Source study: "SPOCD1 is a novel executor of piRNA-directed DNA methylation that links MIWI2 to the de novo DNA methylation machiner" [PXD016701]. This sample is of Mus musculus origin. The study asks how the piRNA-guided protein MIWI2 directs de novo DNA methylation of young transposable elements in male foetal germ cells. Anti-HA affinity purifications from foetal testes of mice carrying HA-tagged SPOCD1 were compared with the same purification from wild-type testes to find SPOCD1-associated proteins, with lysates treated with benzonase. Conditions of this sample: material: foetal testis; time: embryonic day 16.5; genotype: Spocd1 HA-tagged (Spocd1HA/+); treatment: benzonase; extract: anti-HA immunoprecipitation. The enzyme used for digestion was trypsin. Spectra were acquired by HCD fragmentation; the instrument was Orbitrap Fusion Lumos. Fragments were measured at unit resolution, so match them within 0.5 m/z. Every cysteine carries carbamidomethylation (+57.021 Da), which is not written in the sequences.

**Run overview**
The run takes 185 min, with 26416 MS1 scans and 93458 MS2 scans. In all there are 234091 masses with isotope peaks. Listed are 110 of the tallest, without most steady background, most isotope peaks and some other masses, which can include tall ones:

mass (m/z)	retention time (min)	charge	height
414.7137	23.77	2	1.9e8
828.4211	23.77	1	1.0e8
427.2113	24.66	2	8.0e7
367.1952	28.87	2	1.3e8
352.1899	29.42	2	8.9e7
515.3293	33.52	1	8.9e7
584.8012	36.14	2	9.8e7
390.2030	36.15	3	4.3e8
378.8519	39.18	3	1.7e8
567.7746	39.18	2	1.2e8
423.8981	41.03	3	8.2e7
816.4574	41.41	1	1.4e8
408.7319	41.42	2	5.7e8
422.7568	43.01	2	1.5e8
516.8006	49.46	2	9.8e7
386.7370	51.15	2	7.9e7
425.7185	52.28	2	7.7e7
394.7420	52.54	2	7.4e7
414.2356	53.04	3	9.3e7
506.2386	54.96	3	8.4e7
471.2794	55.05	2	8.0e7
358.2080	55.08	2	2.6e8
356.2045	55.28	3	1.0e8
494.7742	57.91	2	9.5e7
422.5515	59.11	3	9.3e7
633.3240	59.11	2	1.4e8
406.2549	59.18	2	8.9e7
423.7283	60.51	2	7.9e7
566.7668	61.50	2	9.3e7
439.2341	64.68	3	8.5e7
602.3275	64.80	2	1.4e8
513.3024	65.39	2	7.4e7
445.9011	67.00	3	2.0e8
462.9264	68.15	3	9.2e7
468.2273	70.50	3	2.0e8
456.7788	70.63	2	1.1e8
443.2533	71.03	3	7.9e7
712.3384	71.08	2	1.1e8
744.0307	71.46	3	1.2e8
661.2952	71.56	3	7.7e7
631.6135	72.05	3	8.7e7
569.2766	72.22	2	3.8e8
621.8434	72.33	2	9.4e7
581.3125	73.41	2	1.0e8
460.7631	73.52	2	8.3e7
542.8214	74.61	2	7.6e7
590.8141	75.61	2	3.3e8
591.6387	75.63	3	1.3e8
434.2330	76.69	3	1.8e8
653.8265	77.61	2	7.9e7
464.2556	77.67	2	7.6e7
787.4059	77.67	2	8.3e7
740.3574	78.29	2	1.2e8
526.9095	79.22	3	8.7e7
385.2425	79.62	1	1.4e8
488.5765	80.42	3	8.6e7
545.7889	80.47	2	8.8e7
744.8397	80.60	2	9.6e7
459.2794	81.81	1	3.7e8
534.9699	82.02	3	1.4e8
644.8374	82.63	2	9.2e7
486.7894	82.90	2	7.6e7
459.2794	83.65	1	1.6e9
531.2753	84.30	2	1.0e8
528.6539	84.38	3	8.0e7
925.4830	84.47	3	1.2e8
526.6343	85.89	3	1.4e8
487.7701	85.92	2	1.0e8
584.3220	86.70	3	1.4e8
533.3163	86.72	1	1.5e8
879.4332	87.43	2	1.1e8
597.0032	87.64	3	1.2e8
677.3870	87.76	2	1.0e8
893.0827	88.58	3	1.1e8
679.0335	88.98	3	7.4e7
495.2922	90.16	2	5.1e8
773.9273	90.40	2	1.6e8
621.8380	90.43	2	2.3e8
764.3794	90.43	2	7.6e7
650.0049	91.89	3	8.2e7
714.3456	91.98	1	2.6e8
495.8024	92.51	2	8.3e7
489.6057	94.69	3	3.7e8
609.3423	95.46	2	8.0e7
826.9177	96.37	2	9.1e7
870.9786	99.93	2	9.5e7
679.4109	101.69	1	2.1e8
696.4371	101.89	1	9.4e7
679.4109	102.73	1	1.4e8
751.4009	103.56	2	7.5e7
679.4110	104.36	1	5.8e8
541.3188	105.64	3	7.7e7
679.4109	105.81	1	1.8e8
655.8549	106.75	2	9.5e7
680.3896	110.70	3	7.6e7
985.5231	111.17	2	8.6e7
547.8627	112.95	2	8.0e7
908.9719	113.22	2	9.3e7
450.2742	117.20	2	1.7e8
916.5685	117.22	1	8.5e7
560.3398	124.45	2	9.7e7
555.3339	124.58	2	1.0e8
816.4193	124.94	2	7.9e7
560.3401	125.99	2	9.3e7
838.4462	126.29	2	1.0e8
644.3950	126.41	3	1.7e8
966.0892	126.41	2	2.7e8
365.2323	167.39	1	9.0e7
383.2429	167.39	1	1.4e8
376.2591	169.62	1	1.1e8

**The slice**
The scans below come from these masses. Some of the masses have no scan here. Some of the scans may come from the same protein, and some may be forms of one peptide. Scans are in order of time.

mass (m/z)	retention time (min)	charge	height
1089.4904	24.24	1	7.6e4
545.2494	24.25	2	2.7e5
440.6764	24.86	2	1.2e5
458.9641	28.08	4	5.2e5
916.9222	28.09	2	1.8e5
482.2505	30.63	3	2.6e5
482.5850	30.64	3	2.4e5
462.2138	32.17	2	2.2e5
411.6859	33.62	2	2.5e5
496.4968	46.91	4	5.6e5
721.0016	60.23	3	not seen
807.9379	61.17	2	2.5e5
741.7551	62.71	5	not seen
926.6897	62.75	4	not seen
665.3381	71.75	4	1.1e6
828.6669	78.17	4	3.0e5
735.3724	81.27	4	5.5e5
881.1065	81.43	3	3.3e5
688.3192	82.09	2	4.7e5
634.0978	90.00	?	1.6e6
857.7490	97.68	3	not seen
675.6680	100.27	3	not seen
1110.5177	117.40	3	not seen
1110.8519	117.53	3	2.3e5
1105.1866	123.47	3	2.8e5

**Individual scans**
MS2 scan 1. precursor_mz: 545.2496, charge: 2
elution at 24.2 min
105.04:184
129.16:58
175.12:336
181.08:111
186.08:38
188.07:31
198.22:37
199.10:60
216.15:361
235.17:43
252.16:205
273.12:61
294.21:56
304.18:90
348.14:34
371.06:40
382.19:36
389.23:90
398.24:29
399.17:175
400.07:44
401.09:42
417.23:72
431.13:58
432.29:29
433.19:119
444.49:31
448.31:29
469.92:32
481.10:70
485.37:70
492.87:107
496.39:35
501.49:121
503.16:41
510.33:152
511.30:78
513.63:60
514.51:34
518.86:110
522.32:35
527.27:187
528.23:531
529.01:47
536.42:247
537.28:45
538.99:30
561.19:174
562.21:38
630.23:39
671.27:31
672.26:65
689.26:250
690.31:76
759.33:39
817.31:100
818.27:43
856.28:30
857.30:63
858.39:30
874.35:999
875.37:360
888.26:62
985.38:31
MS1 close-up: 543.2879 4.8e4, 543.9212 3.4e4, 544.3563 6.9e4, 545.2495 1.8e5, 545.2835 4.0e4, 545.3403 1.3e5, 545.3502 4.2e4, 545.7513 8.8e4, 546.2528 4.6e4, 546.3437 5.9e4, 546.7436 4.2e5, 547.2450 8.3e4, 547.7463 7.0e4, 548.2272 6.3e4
Peak labels: 175.12 = y1, 188.07 = a2, 199.10 = b2-17, 216.15 = b2, 273.12 = b3, 304.18 = y2, 433.19 = y3, 492.87 = y8-18^2, 536.42 = parent-18^2, 561.19 = y4, 562.21 = y4 13C, 671.27 = y5-18, 672.26 = y5-17, 689.26 = y5, 690.31 = y5 13C, 817.31 = y6, 818.27 = y6 13C, 856.28 = y7-18, 857.30 = y7-17, 858.39 = y7-17 13C, 874.35 = y7, 875.37 = y7 13C, 985.38 = y8-17
First choice: SQGQQQEER
How sure: high, 99%
Source protein: Nuclear mitotic apparatus protein 1 (Numa1, E9Q7G0)

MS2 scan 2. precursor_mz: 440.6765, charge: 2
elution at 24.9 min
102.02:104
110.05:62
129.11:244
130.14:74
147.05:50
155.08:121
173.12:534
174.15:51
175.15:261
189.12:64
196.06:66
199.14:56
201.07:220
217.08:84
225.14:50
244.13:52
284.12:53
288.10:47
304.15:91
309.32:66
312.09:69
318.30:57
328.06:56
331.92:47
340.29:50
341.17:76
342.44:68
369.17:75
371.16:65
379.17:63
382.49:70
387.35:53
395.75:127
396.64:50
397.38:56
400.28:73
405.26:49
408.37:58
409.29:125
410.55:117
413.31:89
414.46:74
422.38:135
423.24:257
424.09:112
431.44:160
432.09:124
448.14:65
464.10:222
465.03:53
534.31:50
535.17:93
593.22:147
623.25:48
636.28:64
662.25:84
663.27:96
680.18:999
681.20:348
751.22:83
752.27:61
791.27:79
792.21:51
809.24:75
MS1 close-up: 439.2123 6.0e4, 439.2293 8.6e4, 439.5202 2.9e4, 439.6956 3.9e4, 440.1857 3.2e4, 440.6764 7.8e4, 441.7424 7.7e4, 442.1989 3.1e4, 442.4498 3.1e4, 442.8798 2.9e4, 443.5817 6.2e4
Peak labels: 173.12 = a2, 175.15 = y1, 201.07 = b2, 288.10 = b3, 304.15 = y2, 464.10 = y3, 465.03 = y3 13C, 593.22 = y4, 662.25 = y5-18, 663.27 = y5-17, 680.18 = y5, 681.20 = y5 13C, 791.27 = y6-18, 809.24 = y6
First choice: AESECER
How sure: high, 99%
Source protein: Nuclear mitotic apparatus protein 1 (Numa1, E9Q7G0)

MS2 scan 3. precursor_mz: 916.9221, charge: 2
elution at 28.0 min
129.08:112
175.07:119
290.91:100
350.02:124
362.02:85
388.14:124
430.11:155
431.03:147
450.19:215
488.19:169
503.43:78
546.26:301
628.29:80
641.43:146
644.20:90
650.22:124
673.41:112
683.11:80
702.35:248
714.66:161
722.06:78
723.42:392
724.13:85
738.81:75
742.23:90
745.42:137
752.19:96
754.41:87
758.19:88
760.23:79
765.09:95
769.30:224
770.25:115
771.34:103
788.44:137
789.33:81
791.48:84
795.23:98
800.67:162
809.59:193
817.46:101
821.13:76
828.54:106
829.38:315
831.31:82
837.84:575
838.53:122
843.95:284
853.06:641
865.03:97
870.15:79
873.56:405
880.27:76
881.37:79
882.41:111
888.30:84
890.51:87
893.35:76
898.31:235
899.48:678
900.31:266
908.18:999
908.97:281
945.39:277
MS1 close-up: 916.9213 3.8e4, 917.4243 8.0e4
Peak labels: 129.08 = y1-18, 362.02 = y4, 388.14 = b5, 546.26 = y6, 702.35 = y7, 723.42 = y13^2, 742.23 = b8-17, 809.59 = y15^2, 831.31 = y8, 837.84 = y16^2, 870.15 = b9-18, 873.56 = y17^2, 888.30 = b9, 908.18 = parent-18^2, 945.39 = y9
First choice: SAGGDENKENERPSAGSK
How sure: high, 99%
Source protein: Signal recognition particle subunit SRP68 (Srp68, Q8BMA6)

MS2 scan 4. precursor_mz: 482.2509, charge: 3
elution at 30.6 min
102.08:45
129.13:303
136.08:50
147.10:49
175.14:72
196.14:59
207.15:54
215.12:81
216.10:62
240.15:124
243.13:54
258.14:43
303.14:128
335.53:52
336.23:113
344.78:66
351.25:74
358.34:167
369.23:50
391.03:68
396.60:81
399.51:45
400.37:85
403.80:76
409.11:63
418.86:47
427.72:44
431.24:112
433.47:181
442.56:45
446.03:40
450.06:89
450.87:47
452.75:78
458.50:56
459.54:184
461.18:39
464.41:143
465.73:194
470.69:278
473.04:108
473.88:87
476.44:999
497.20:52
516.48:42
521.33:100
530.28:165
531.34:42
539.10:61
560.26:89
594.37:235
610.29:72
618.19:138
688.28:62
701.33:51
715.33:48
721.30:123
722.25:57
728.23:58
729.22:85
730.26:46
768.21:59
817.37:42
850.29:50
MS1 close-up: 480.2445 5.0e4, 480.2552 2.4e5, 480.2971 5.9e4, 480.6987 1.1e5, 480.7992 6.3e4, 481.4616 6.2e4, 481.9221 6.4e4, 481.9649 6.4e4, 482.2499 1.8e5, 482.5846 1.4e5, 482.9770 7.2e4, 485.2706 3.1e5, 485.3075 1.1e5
Peak labels: 102.08 = a1, 175.14 = y1, 215.12 = y2-17, 240.15 = b2-18, 303.14 = y3, 344.78 = y6^2, 396.60 = y10^3, 400.37 = y7-18^2, 431.24 = y4, 465.73 = y8^2, 476.44 = parent-18^3, 497.20 = b4-18, 521.33 = y9-18^2, 530.28 = y9^2, 560.26 = y5, 594.37 = y10^2, 610.29 = b5-18, 688.28 = y6, 817.37 = y7
First choice: EQKELEQEKAGR
How sure: high, 99%
Source protein: Nuclear mitotic apparatus protein 1 (Numa1, E9Q7G0)

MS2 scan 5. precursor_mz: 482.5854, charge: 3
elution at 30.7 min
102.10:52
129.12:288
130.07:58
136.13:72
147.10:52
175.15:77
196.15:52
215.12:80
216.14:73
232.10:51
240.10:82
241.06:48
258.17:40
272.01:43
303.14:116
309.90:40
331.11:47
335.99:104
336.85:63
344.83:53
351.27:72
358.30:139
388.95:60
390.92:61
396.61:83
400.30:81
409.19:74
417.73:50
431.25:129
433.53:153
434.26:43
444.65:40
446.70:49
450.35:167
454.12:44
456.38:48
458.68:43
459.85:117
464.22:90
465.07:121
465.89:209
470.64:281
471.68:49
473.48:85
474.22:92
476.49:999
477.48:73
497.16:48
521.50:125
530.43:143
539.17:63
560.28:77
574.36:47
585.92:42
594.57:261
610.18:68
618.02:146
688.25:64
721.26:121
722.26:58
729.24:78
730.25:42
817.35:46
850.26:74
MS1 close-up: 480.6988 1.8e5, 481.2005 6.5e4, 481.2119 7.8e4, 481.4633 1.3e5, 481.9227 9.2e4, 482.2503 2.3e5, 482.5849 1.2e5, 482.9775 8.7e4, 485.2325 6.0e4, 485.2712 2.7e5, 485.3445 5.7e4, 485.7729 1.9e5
Peak labels: 102.10 = a1, 175.15 = y1, 215.12 = y2-17, 232.10 = y2, 240.10 = b2-18, 303.14 = y3, 344.83 = y6^2, 358.30 = a3, 396.61 = y10^3, 400.30 = y7-18^2, 409.19 = y7^2, 431.25 = y4, 465.89 = y8^2, 476.49 = parent-18^3, 521.50 = y9-18^2, 530.43 = y9^2, 560.28 = y5, 594.57 = y10^2, 688.25 = y6, 817.35 = y7
First choice: EQKELEQEKAGR as its M+1 isotope
How sure: high, 99%
Source protein: Nuclear mitotic apparatus protein 1 (Numa1, E9Q7G0)

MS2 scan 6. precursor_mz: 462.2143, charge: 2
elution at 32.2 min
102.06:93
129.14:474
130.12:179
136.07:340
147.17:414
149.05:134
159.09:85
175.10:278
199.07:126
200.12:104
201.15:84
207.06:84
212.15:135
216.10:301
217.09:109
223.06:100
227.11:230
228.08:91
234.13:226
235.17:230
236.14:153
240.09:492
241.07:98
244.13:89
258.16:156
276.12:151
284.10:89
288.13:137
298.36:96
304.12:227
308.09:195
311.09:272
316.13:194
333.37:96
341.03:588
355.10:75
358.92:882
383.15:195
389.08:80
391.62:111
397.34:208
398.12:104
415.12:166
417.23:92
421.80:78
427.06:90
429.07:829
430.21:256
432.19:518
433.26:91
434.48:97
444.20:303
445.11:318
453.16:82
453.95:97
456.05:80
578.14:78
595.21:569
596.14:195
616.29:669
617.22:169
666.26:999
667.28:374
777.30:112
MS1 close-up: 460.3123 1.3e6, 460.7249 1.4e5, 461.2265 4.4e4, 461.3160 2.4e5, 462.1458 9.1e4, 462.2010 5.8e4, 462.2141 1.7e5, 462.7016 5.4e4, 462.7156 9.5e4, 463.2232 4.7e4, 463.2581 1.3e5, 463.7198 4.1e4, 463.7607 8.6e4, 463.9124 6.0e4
Peak labels: 102.06 = a1, 136.07 = imm. Y, 175.10 = y1, 240.09 = b2-18, 258.16 = b2, 298.36 = y4^2, 304.12 = y2, 311.09 = b3-18, 415.12 = y3-17, 432.19 = y3, 433.26 = y3 13C, 453.16 = parent-18^2, 578.14 = y4-17, 595.21 = y4, 596.14 = y4 13C, 666.26 = y5, 667.28 = y5 13C, 777.30 = y6-17
First choice: EQAYQER
How sure: high, 99%
Source protein: RNA helicase aquarius (Aqr, Q8CFQ3)

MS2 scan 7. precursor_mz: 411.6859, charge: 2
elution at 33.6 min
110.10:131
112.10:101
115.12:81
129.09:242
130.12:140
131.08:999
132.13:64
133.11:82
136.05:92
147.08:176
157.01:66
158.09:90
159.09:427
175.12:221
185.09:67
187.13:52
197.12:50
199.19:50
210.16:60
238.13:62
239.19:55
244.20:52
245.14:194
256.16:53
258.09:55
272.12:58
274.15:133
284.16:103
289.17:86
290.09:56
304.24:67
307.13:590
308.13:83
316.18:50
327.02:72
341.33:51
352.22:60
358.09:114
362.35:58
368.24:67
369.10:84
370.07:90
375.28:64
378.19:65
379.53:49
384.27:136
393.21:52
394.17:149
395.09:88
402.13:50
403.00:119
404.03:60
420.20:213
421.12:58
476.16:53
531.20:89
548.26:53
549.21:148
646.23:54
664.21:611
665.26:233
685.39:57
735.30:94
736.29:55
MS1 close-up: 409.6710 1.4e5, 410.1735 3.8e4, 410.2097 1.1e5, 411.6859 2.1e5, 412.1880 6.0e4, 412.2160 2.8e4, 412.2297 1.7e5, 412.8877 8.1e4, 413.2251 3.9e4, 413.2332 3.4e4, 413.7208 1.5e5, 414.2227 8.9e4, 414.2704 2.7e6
Peak labels: 129.09 = y1-18, 131.08 = a2, 147.08 = y1, 159.09 = b2, 256.16 = b3-18, 274.15 = b3, 289.17 = y2-18, 307.13 = y2, 368.24 = y6^2, 420.20 = y3, 421.12 = y3 13C, 531.20 = y4-18, 549.21 = y4, 646.23 = y5-18, 664.21 = y5, 665.26 = y5 13C, 735.30 = y6, 736.29 = y6 13C
First choice: SADEICK
How sure: high, 99%
Source protein: Formin-like protein 2 (Fmnl2, A2APV2)

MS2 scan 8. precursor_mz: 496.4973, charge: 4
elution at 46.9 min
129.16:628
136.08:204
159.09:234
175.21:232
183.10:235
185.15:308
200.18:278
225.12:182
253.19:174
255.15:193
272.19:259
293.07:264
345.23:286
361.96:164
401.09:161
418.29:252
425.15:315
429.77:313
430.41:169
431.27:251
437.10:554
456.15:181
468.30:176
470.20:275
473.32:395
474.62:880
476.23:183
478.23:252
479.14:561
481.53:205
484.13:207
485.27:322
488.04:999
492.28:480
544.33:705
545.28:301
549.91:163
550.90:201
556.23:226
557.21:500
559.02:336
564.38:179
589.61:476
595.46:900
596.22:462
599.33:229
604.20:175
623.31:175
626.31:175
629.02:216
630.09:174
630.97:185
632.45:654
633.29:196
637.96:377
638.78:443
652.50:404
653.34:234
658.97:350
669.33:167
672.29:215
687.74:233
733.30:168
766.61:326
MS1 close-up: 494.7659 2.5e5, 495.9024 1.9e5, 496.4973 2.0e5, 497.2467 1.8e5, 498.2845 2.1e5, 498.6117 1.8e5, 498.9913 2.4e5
Peak labels: 159.09 = imm. W, 175.21 = y1, 183.10 = b2-17, 200.18 = b2, 345.23 = y3, 473.32 = y4, 492.28 = parent-18^4, 544.33 = y5, 545.28 = y5 13C, 557.21 = y14^3, 559.02 = y9^2, 595.46 = y15^3, 623.31 = y10^2, 658.97 = y11^2, 672.29 = y6, 766.61 = y13^2
First choice: AQDHSKAEEEWKAQVAR
How sure: high, 99%
Source protein: Nuclear mitotic apparatus protein 1 (Numa1, E9Q7G0)

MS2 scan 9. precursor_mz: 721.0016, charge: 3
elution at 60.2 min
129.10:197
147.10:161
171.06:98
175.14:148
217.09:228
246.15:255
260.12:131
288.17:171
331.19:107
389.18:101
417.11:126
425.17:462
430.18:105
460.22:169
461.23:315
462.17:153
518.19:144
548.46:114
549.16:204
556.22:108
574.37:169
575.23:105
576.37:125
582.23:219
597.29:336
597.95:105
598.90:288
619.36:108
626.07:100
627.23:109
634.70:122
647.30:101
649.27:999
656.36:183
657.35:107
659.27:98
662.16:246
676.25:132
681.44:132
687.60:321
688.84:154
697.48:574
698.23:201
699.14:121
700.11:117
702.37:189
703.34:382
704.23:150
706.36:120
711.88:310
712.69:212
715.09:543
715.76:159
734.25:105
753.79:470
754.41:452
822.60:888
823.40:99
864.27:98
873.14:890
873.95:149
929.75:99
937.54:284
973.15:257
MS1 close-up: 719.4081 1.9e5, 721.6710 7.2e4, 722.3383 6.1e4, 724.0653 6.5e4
Peak labels: 175.14 = y1, 217.09 = b2, 260.12 = a3, 288.17 = b3, 417.11 = b4, 518.19 = b5, 597.29 = y10^2, 649.27 = y6, 662.16 = y11^2, 687.60 = y18^3, 697.48 = y12^2, 715.09 = parent-18^3, 753.79 = y13^2, 822.60 = y14^2, 873.14 = y15^2, 937.54 = y16^2, 973.15 = y17^2
First choice: TDAETHLAEMRQEAQSTSR
How sure: high, 99%
Source protein: Nuclear mitotic apparatus protein 1 (Numa1, E9Q7G0)

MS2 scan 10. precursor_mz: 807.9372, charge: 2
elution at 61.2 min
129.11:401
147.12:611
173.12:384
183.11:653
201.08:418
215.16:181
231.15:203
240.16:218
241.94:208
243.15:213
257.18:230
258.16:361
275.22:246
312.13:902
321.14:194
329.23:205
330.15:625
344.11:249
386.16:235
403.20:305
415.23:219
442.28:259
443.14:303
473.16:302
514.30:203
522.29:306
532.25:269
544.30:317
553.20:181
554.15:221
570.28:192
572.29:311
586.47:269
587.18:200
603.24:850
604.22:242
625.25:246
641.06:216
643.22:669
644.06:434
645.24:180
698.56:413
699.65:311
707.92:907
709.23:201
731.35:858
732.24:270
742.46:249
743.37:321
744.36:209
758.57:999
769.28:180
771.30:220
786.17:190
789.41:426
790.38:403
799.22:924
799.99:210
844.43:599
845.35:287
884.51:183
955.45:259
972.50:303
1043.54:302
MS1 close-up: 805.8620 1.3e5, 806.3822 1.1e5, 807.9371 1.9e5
Peak labels: 129.11 = y1-18, 147.12 = y1, 173.12 = a2, 183.11 = b2-18, 201.08 = b2, 257.18 = y2-18, 275.22 = y2, 312.13 = b3-18, 330.15 = b3, 386.16 = y3-17, 403.20 = y3, 415.23 = a4, 443.14 = b4, 522.29 = y9^2, 532.25 = y4, 544.30 = a5, 554.15 = b5-18, 572.29 = b5, 603.24 = y5, 604.22 = y5 13C, 625.25 = b6-18, 643.22 = b6, 707.92 = y12^2, 731.35 = y6, 732.24 = y6 13C, 758.57 = y13^2, 771.30 = b7, 799.22 = parent-18^2, 844.43 = y7, 845.35 = y7 13C, 884.51 = b8, 955.45 = y8-17, 972.50 = y8, 1043.54 = y9
First choice: VTELEAQLKAEQQK
How sure: high, 99%
Source protein: Nuclear mitotic apparatus protein 1 (Numa1, E9Q7G0)

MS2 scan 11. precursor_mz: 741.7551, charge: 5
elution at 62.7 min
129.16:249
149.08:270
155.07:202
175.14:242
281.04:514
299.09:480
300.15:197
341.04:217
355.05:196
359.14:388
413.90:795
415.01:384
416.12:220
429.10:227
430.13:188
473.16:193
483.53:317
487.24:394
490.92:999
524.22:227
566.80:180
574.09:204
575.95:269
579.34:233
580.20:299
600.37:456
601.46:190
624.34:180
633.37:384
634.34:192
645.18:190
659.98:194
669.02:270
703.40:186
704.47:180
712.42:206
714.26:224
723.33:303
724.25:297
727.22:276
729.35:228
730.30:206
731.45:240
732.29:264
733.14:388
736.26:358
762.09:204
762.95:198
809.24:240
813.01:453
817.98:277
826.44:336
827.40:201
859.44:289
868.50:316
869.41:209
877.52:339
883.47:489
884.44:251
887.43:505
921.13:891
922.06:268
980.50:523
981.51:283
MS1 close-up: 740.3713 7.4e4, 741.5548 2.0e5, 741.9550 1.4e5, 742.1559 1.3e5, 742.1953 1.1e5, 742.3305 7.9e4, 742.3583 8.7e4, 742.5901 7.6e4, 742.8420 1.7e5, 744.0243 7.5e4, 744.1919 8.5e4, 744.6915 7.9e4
Peak labels: 175.14 = y1, 359.14 = y3 or a3, 413.90 = y7^2, 487.24 = y4, 490.92 = y9^2, 524.22 = b4, 575.95 = b12^2, 600.37 = y5, 601.46 = y5 13C, 633.37 = b13^2, 669.02 = b14^2, 712.42 = b15^2 or y6-17, 729.35 = y6, 732.29 = b7-17, 813.01 = y16^2 or b26^3, 817.98 = b18^2, 826.44 = y7, 827.40 = y7 13C, 859.44 = b19-18^2 or b9-18, 868.50 = b19^2, 877.52 = b9 or y17^2, 883.47 = y8, 884.44 = y8 13C, 921.13 = y18^2, 980.50 = y9, 981.51 = y9 13C
First choice: EKEHPAGGASGEDASGPGTQSETAGKTDAPGPELQALR as its M+1 isotope
How sure: high, 99%
Source protein: Nuclear mitotic apparatus protein 1 (Numa1, E9Q7G0)

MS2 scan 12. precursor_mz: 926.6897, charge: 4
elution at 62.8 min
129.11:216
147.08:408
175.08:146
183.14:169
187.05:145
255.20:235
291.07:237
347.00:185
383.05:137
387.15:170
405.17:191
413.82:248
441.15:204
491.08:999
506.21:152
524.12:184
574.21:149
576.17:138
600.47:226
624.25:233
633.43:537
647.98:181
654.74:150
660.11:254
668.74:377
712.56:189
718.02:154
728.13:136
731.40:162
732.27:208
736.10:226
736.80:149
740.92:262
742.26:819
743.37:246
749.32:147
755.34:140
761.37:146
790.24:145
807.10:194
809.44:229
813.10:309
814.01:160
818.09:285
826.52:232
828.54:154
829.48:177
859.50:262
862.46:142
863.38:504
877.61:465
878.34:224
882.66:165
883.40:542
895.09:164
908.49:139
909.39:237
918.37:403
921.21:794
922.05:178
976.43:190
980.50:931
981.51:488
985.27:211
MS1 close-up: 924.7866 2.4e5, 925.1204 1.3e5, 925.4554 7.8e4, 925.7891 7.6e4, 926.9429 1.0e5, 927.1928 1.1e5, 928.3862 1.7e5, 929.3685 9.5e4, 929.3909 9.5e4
Peak labels: 175.08 = y1, 387.15 = b3, 413.82 = y7^2, 491.08 = y9^2, 506.21 = b4-18, 524.12 = b4, 600.47 = y5, 633.43 = b13^2, 668.74 = b14^2, 731.40 = b7-18, 740.92 = b16^2, 742.26 = y22^3, 749.32 = b7, 813.10 = y16^2 or b26^3, 818.09 = b18^2, 826.52 = y7, 859.50 = b9-18 or b19-18^2, 877.61 = b9 or y17^2, 883.40 = y8, 921.21 = y18^2, 980.50 = y9, 981.51 = y9 13C, 985.27 = y19^2
First choice: EKEHPAGGASGEDASGPGTQSETAGKTDAPGPELQALR
How sure: high, 99%
Source protein: Nuclear mitotic apparatus protein 1 (Numa1, E9Q7G0)

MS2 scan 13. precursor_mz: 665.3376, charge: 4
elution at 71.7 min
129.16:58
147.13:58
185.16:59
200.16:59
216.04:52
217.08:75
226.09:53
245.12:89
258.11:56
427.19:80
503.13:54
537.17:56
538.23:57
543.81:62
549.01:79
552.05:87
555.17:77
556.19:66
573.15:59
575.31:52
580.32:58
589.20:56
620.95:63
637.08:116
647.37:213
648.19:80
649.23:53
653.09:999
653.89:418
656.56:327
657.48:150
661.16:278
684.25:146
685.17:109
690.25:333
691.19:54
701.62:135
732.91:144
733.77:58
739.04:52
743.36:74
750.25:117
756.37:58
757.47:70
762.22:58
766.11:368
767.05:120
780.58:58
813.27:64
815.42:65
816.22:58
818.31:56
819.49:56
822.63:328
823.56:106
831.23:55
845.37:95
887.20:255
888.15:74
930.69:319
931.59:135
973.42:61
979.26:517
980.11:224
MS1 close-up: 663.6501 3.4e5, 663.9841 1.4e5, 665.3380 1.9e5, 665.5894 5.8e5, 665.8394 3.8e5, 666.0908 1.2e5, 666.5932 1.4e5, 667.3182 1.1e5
Peak labels: 200.16 = b2, 245.12 = y4^2, 427.19 = b5-18, 555.17 = b6-18, 573.15 = b6, 575.31 = y5, 637.08 = y11^2, 653.09 = y17^3, 661.16 = parent-18^4, 684.25 = b7-18, 701.62 = y12^2, 750.25 = b14^2, 766.11 = y13^2, 818.31 = y7, 822.63 = y14^2, 887.20 = y15^2, 930.69 = y16^2, 979.26 = y17^2
First choice: QAASSQEPSELEELRGKNESLTVR
How sure: high, 99%
Source protein: Nuclear mitotic apparatus protein 1 (Numa1, E9Q7G0)

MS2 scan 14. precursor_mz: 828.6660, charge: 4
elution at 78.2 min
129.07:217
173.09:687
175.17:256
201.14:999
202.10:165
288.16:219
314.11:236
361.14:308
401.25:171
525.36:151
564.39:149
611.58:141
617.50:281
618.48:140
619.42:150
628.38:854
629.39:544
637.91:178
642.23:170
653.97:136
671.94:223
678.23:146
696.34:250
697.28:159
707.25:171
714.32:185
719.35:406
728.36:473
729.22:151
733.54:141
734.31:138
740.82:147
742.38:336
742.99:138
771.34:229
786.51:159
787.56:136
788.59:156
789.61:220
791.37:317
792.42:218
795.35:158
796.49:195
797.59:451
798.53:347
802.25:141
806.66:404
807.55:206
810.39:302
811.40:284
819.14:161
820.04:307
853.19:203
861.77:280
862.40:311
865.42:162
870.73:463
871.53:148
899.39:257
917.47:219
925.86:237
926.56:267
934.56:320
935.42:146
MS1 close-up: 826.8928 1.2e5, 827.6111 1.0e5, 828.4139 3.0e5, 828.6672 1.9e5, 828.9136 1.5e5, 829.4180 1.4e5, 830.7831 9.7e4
Peak labels: 173.09 = a2, 175.17 = y1, 201.14 = b2, 314.11 = b3, 401.25 = b4, 564.39 = y10^2, 642.23 = b6, 719.35 = y6, 742.38 = y13^2, 771.34 = b7, 786.51 = b13^2, 806.66 = y14^2, 870.73 = y15^2, 899.39 = b8, 934.56 = y16^2
First choice: AEISKLEQQCQQQQQQVEGLTHSLKSER as its M+1 isotope
How sure: high, 98%
Source protein: Nuclear mitotic apparatus protein 1 (Numa1, E9Q7G0)

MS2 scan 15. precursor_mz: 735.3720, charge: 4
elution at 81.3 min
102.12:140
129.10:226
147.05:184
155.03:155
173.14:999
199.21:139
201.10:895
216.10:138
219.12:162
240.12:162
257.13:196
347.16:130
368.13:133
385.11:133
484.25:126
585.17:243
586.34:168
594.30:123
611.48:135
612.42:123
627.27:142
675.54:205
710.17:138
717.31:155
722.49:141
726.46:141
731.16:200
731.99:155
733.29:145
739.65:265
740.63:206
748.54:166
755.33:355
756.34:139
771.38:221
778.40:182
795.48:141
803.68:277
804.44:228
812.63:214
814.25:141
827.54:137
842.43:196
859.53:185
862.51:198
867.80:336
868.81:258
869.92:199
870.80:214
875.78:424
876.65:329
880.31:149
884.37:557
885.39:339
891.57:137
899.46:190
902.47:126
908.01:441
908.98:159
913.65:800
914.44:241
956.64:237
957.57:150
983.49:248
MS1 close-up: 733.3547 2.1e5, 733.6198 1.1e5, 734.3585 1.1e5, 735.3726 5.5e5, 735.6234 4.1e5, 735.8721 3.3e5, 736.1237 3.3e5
Peak labels: 147.05 = y1, 173.14 = a2, 201.10 = b2, 347.16 = y3, 484.25 = y4, 585.17 = y5, 594.30 = b10^2, 722.49 = b12^2, 748.54 = y13^2, 755.33 = y7, 756.34 = y7 13C, 771.38 = b7, 812.63 = y14^2, 875.78 = y22^3, 884.37 = y8, 885.39 = y8 13C, 899.46 = b8, 913.65 = y23^3, 956.64 = y16^2 or y24^3, 983.49 = y9
First choice: AEISKLEQQCQQQQQQVEGLTHSLK
How sure: high, 99%
Source protein: Nuclear mitotic apparatus protein 1 (Numa1, E9Q7G0)

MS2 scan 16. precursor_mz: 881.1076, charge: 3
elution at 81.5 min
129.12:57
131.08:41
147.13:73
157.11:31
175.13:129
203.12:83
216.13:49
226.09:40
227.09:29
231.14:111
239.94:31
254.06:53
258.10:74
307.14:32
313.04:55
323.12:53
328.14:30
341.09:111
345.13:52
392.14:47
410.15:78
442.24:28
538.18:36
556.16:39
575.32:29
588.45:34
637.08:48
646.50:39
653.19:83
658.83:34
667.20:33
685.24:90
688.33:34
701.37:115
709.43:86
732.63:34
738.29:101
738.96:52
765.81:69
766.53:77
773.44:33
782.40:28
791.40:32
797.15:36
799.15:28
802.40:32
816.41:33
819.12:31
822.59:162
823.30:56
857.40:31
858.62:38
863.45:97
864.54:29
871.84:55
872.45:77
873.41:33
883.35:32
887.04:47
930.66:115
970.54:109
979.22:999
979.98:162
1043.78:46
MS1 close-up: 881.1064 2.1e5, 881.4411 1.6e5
Against scan 13, this peptide measures about 17.02 Da lighter. Shared peaks include that scan's y5, y12^2, y14^2, y15^2, y16^2, y17^2 and y17^3. Moved by the same mass: that scan's b6 to 556.16.
Peak labels: 157.11 = y1-18, 175.13 = y1, 226.09 = a3, 254.06 = b3, 323.12 = b4-18, 341.09 = b4, 538.18 = b6-18, 556.16 = b6, 575.32 = y5, 653.19 = y17^3, 667.20 = b7-18, 685.24 = b7 or b13^2, 701.37 = y12^2, 782.40 = b8, 822.59 = y14^2, 887.04 = y15^2, 930.66 = y16^2, 979.22 = y17^2
First choice: [Gln->pyro-Glu]-QAASSQEPSELEELRGKNESLTVR
How sure: high, 99%
Source protein: Nuclear mitotic apparatus protein 1 (Numa1, E9Q7G0)

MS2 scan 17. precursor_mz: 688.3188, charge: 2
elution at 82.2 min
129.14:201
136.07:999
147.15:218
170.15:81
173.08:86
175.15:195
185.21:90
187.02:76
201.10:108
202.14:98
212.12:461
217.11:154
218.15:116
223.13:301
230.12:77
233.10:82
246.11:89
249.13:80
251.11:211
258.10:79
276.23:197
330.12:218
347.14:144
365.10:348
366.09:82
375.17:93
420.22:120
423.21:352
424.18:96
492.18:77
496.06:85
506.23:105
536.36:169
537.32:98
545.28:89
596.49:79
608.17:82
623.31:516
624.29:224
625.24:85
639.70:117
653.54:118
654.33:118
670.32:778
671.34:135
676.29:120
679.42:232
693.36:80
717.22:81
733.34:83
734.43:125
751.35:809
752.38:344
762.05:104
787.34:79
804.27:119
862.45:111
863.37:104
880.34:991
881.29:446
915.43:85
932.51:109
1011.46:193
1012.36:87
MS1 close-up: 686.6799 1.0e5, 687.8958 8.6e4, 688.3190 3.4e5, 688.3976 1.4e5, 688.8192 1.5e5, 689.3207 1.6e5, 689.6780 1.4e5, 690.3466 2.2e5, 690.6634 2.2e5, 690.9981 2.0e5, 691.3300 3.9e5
Peak labels: 175.15 = y1, 223.13 = a2, 233.10 = b2-18, 251.11 = b2, 258.10 = y2-18, 276.23 = y2, 347.14 = b3-18, 365.10 = b3, 366.09 = b3 13C, 423.21 = y3, 424.18 = y3 13C, 496.06 = b4, 506.23 = y8^2, 536.36 = y4, 608.17 = b5-17, 623.31 = y5, 624.29 = y5 13C, 679.42 = parent-18^2, 733.34 = y6-18, 751.35 = y6, 752.38 = y6 13C, 862.45 = y7-18, 880.34 = y7, 881.29 = y7 13C, 1011.46 = y8, 1012.36 = y8 13C
First choice: YSNMEQSLFTR
How sure: high, 99%
Source protein: RNA helicase aquarius (Aqr, Q8CFQ3)

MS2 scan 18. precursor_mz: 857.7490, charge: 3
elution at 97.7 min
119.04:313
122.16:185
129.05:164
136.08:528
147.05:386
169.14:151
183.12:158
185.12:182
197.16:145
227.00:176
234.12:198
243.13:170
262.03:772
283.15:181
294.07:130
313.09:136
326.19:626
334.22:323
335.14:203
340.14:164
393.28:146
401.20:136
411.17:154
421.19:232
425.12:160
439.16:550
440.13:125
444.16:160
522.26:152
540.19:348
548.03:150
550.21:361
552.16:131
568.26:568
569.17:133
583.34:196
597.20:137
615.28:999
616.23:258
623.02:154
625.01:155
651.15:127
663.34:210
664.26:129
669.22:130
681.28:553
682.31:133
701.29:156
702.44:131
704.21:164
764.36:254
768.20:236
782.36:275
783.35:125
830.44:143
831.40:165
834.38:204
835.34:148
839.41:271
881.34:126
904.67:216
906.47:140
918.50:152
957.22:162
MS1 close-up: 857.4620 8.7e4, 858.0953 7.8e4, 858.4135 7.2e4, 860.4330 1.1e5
Peak labels: 129.05 = y1-18, 136.08 = imm. Y, 147.05 = y1, 234.12 = a2, 262.03 = b2, 294.07 = y2, 334.22 = y5^2, 425.12 = b3, 522.26 = b4, 552.16 = y4, 764.36 = b6, 768.20 = y6, 881.34 = y7, 904.67 = y16^2
First choice: TCYPLESRPTLSLATITDEEM[Oxidation]K
How sure: fairly high, 85%
Source protein: Nuclear mitotic apparatus protein 1 (Numa1, E9Q7G0)

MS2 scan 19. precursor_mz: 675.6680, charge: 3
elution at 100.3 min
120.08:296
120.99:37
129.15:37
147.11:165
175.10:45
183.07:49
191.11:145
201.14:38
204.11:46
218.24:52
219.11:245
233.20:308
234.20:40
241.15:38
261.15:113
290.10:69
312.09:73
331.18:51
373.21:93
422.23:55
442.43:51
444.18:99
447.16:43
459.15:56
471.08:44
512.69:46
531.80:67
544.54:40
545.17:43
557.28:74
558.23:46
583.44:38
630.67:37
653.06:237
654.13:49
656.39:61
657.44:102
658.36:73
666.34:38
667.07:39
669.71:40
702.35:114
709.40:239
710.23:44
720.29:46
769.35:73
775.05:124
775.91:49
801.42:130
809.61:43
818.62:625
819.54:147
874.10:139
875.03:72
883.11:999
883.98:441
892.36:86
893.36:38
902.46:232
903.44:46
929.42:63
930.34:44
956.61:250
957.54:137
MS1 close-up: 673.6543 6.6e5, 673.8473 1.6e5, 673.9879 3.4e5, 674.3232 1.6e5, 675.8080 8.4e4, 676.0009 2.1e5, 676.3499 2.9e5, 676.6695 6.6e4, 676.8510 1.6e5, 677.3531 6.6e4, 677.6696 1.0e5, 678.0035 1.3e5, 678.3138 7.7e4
Peak labels: 120.08 = imm. F, 175.10 = y1, 233.20 = a2, 261.15 = b2, 653.06 = y11^2, 657.44 = y6, 709.40 = y12^2, 720.29 = b12^2, 775.05 = y13^2, 818.62 = y14^2, 874.10 = y15-18^2, 883.11 = y15^2, 956.61 = y16^2
First choice: LFESMLSECRDALQAVR
How sure: high, 99%
Source protein: Signal recognition particle subunit SRP68 (Srp68, Q8BMA6)

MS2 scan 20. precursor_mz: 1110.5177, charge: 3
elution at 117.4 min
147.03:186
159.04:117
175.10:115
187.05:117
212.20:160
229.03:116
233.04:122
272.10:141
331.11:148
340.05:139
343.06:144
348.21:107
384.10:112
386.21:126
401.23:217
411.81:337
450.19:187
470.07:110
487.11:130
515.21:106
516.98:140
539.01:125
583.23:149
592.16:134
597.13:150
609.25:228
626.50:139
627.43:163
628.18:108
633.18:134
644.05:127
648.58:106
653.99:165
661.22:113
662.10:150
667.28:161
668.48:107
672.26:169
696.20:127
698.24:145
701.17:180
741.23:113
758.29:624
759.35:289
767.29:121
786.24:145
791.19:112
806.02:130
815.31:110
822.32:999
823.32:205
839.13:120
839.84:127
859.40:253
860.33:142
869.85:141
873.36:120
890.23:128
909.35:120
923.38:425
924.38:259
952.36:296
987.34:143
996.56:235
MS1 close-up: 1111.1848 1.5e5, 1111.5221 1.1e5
Peak labels: 175.10 = y1, 272.10 = b3, 331.11 = a4, 411.81 = y6^2, 450.19 = y3, 515.21 = b6-18, 597.13 = y4, 758.29 = b8-18, 759.35 = b8-18 13C, 822.32 = y6, 823.32 = y6 13C, 890.23 = b9, 923.38 = y7, 924.38 = y7 13C
First choice: IASSSSENNFLSGSPSSPMGDILQTPQFQM[Oxidation]R
How sure: fairly high, 90%
Source protein: Nuclear mitotic apparatus protein 1 (Numa1, E9Q7G0)

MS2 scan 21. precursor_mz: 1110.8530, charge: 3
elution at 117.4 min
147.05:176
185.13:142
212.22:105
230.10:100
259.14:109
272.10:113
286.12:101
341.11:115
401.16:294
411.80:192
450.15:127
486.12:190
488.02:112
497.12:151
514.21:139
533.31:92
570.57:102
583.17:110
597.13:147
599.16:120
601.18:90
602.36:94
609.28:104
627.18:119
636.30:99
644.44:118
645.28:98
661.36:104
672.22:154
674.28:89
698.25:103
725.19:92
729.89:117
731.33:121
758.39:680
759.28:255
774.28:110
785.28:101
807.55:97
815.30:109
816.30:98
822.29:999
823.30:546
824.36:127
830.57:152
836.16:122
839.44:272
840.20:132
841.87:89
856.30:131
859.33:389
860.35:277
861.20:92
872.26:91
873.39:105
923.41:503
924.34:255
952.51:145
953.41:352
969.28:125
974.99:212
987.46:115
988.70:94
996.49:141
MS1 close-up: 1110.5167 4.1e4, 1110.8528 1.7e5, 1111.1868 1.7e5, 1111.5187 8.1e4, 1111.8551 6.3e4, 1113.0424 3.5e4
Peak labels: 185.13 = b2, 272.10 = b3, 341.11 = b4-18, 411.80 = y6^2, 450.15 = y3, 533.31 = b6, 597.13 = y4, 725.19 = y5, 758.39 = b8-18, 759.28 = b8-18 13C, 822.29 = y6, 823.30 = y6 13C, 872.26 = b9-18, 923.41 = y7, 924.34 = y7 13C, 974.99 = y17^2
First choice: IASSSSENNFLSGSPSSPMGDILQTPQFQM[Oxidation]R as its M+1 isotope
How sure: fairly high, 90%
Source protein: Nuclear mitotic apparatus protein 1 (Numa1, E9Q7G0)

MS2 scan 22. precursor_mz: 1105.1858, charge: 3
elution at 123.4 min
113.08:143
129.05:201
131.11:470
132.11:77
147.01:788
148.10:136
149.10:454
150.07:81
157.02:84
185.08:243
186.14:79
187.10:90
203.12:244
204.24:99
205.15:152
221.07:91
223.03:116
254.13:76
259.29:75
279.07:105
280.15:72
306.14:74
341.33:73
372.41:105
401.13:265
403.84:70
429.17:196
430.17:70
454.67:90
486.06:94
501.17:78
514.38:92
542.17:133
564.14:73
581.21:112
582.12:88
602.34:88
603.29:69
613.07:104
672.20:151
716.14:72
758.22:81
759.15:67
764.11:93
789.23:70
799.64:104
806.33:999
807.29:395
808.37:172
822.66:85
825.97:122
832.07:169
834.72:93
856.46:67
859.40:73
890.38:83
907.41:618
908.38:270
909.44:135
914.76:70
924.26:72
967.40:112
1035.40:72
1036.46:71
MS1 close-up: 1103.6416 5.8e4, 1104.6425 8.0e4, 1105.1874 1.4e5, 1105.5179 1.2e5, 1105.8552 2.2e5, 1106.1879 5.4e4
Compared with scan 20, this peptide measures about 16.00 Da lighter. Recurring here: that scan's b9. Moved by the same mass, divided by the ion's charge: scan 20's y4 to 581.21, y6 to 806.33, y6^2 to 403.84, y7 to 907.41.
Peak labels: 157.02 = a2 or y1-18, 185.08 = b2, 254.13 = b3-18, 306.14 = y2, 403.84 = y6^2, 564.14 = y4-17, 581.21 = y4, 758.22 = b8-18, 789.23 = y6-17, 806.33 = y6, 807.29 = y6 13C, 890.38 = b9, 907.41 = y7, 908.38 = y7 13C, 967.40 = y17^2, 1035.40 = y8
First choice: IASSSSENNFLSGSPSSPMGDILQTPQFQMR
How sure: fairly high, 90%
Source protein: Nuclear mitotic apparatus protein 1 (Numa1, E9Q7G0)

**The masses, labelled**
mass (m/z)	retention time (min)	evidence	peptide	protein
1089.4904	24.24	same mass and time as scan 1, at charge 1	SQGQQQEER	Numa1
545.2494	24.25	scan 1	SQGQQQEER	Numa1
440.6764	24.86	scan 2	AESECER	Numa1
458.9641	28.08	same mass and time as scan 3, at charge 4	SAGGDENKENERPSAGSK	Srp68
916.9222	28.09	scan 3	SAGGDENKENERPSAGSK	Srp68
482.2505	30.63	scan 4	EQKELEQEKAGR	Numa1
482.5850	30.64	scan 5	EQKELEQEKAGR as its M+1 isotope	Numa1
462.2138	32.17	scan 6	EQAYQER	Aqr
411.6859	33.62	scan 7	SADEICK	Fmnl2
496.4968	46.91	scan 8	AQDHSKAEEEWKAQVAR	Numa1
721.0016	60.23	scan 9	TDAETHLAEMRQEAQSTSR	Numa1
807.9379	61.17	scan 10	VTELEAQLKAEQQK	Numa1
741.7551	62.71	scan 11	EKEHPAGGASGEDASGPGTQSETAGKTDAPGPELQALR as its M+1 isotope	Numa1
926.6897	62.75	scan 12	EKEHPAGGASGEDASGPGTQSETAGKTDAPGPELQALR	Numa1
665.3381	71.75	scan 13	QAASSQEPSELEELRGKNESLTVR	Numa1
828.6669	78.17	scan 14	AEISKLEQQCQQQQQQVEGLTHSLKSER as its M+1 isotope	Numa1
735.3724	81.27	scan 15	AEISKLEQQCQQQQQQVEGLTHSLK	Numa1
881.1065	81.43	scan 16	[Gln->pyro-Glu]-QAASSQEPSELEELRGKNESLTVR	Numa1
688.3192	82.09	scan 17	YSNMEQSLFTR	Aqr
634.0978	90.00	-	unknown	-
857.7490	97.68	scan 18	TCYPLESRPTLSLATITDEEM[Oxidation]K	Numa1
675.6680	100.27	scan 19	LFESMLSECRDALQAVR	Srp68
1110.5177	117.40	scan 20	IASSSSENNFLSGSPSSPMGDILQTPQFQM[Oxidation]R	Numa1
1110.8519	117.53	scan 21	IASSSSENNFLSGSPSSPMGDILQTPQFQM[Oxidation]R as its M+1 isotope	Numa1
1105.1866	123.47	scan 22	IASSSSENNFLSGSPSSPMGDILQTPQFQMR	Numa1

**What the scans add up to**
- Scans 1, 2, 4, 5, 8, 9, 10, 11, 12, 13, 14, 15, 16, 18, 20, 21 and 22: 12 peptides of Nuclear mitotic apparatus protein 1 (Numa1, E9Q7G0). These scans cover residues 185-215, 266-289, 667-680, 747-758, 793-799, 978-986, 1085-1150, 1195-1211, 1481-1499 and 1918-1939 of its 2094 residues.
- Scans 3 and 19: 2 peptides of Signal recognition particle subunit SRP68 (Srp68, Q8BMA6). These scans cover residues 31-48 and 335-351 of its 625 residues.
- Scans 6 and 17: 2 peptides of RNA helicase aquarius (Aqr, Q8CFQ3). These scans cover residues 213-219 and 1116-1126 of its 1481 residues.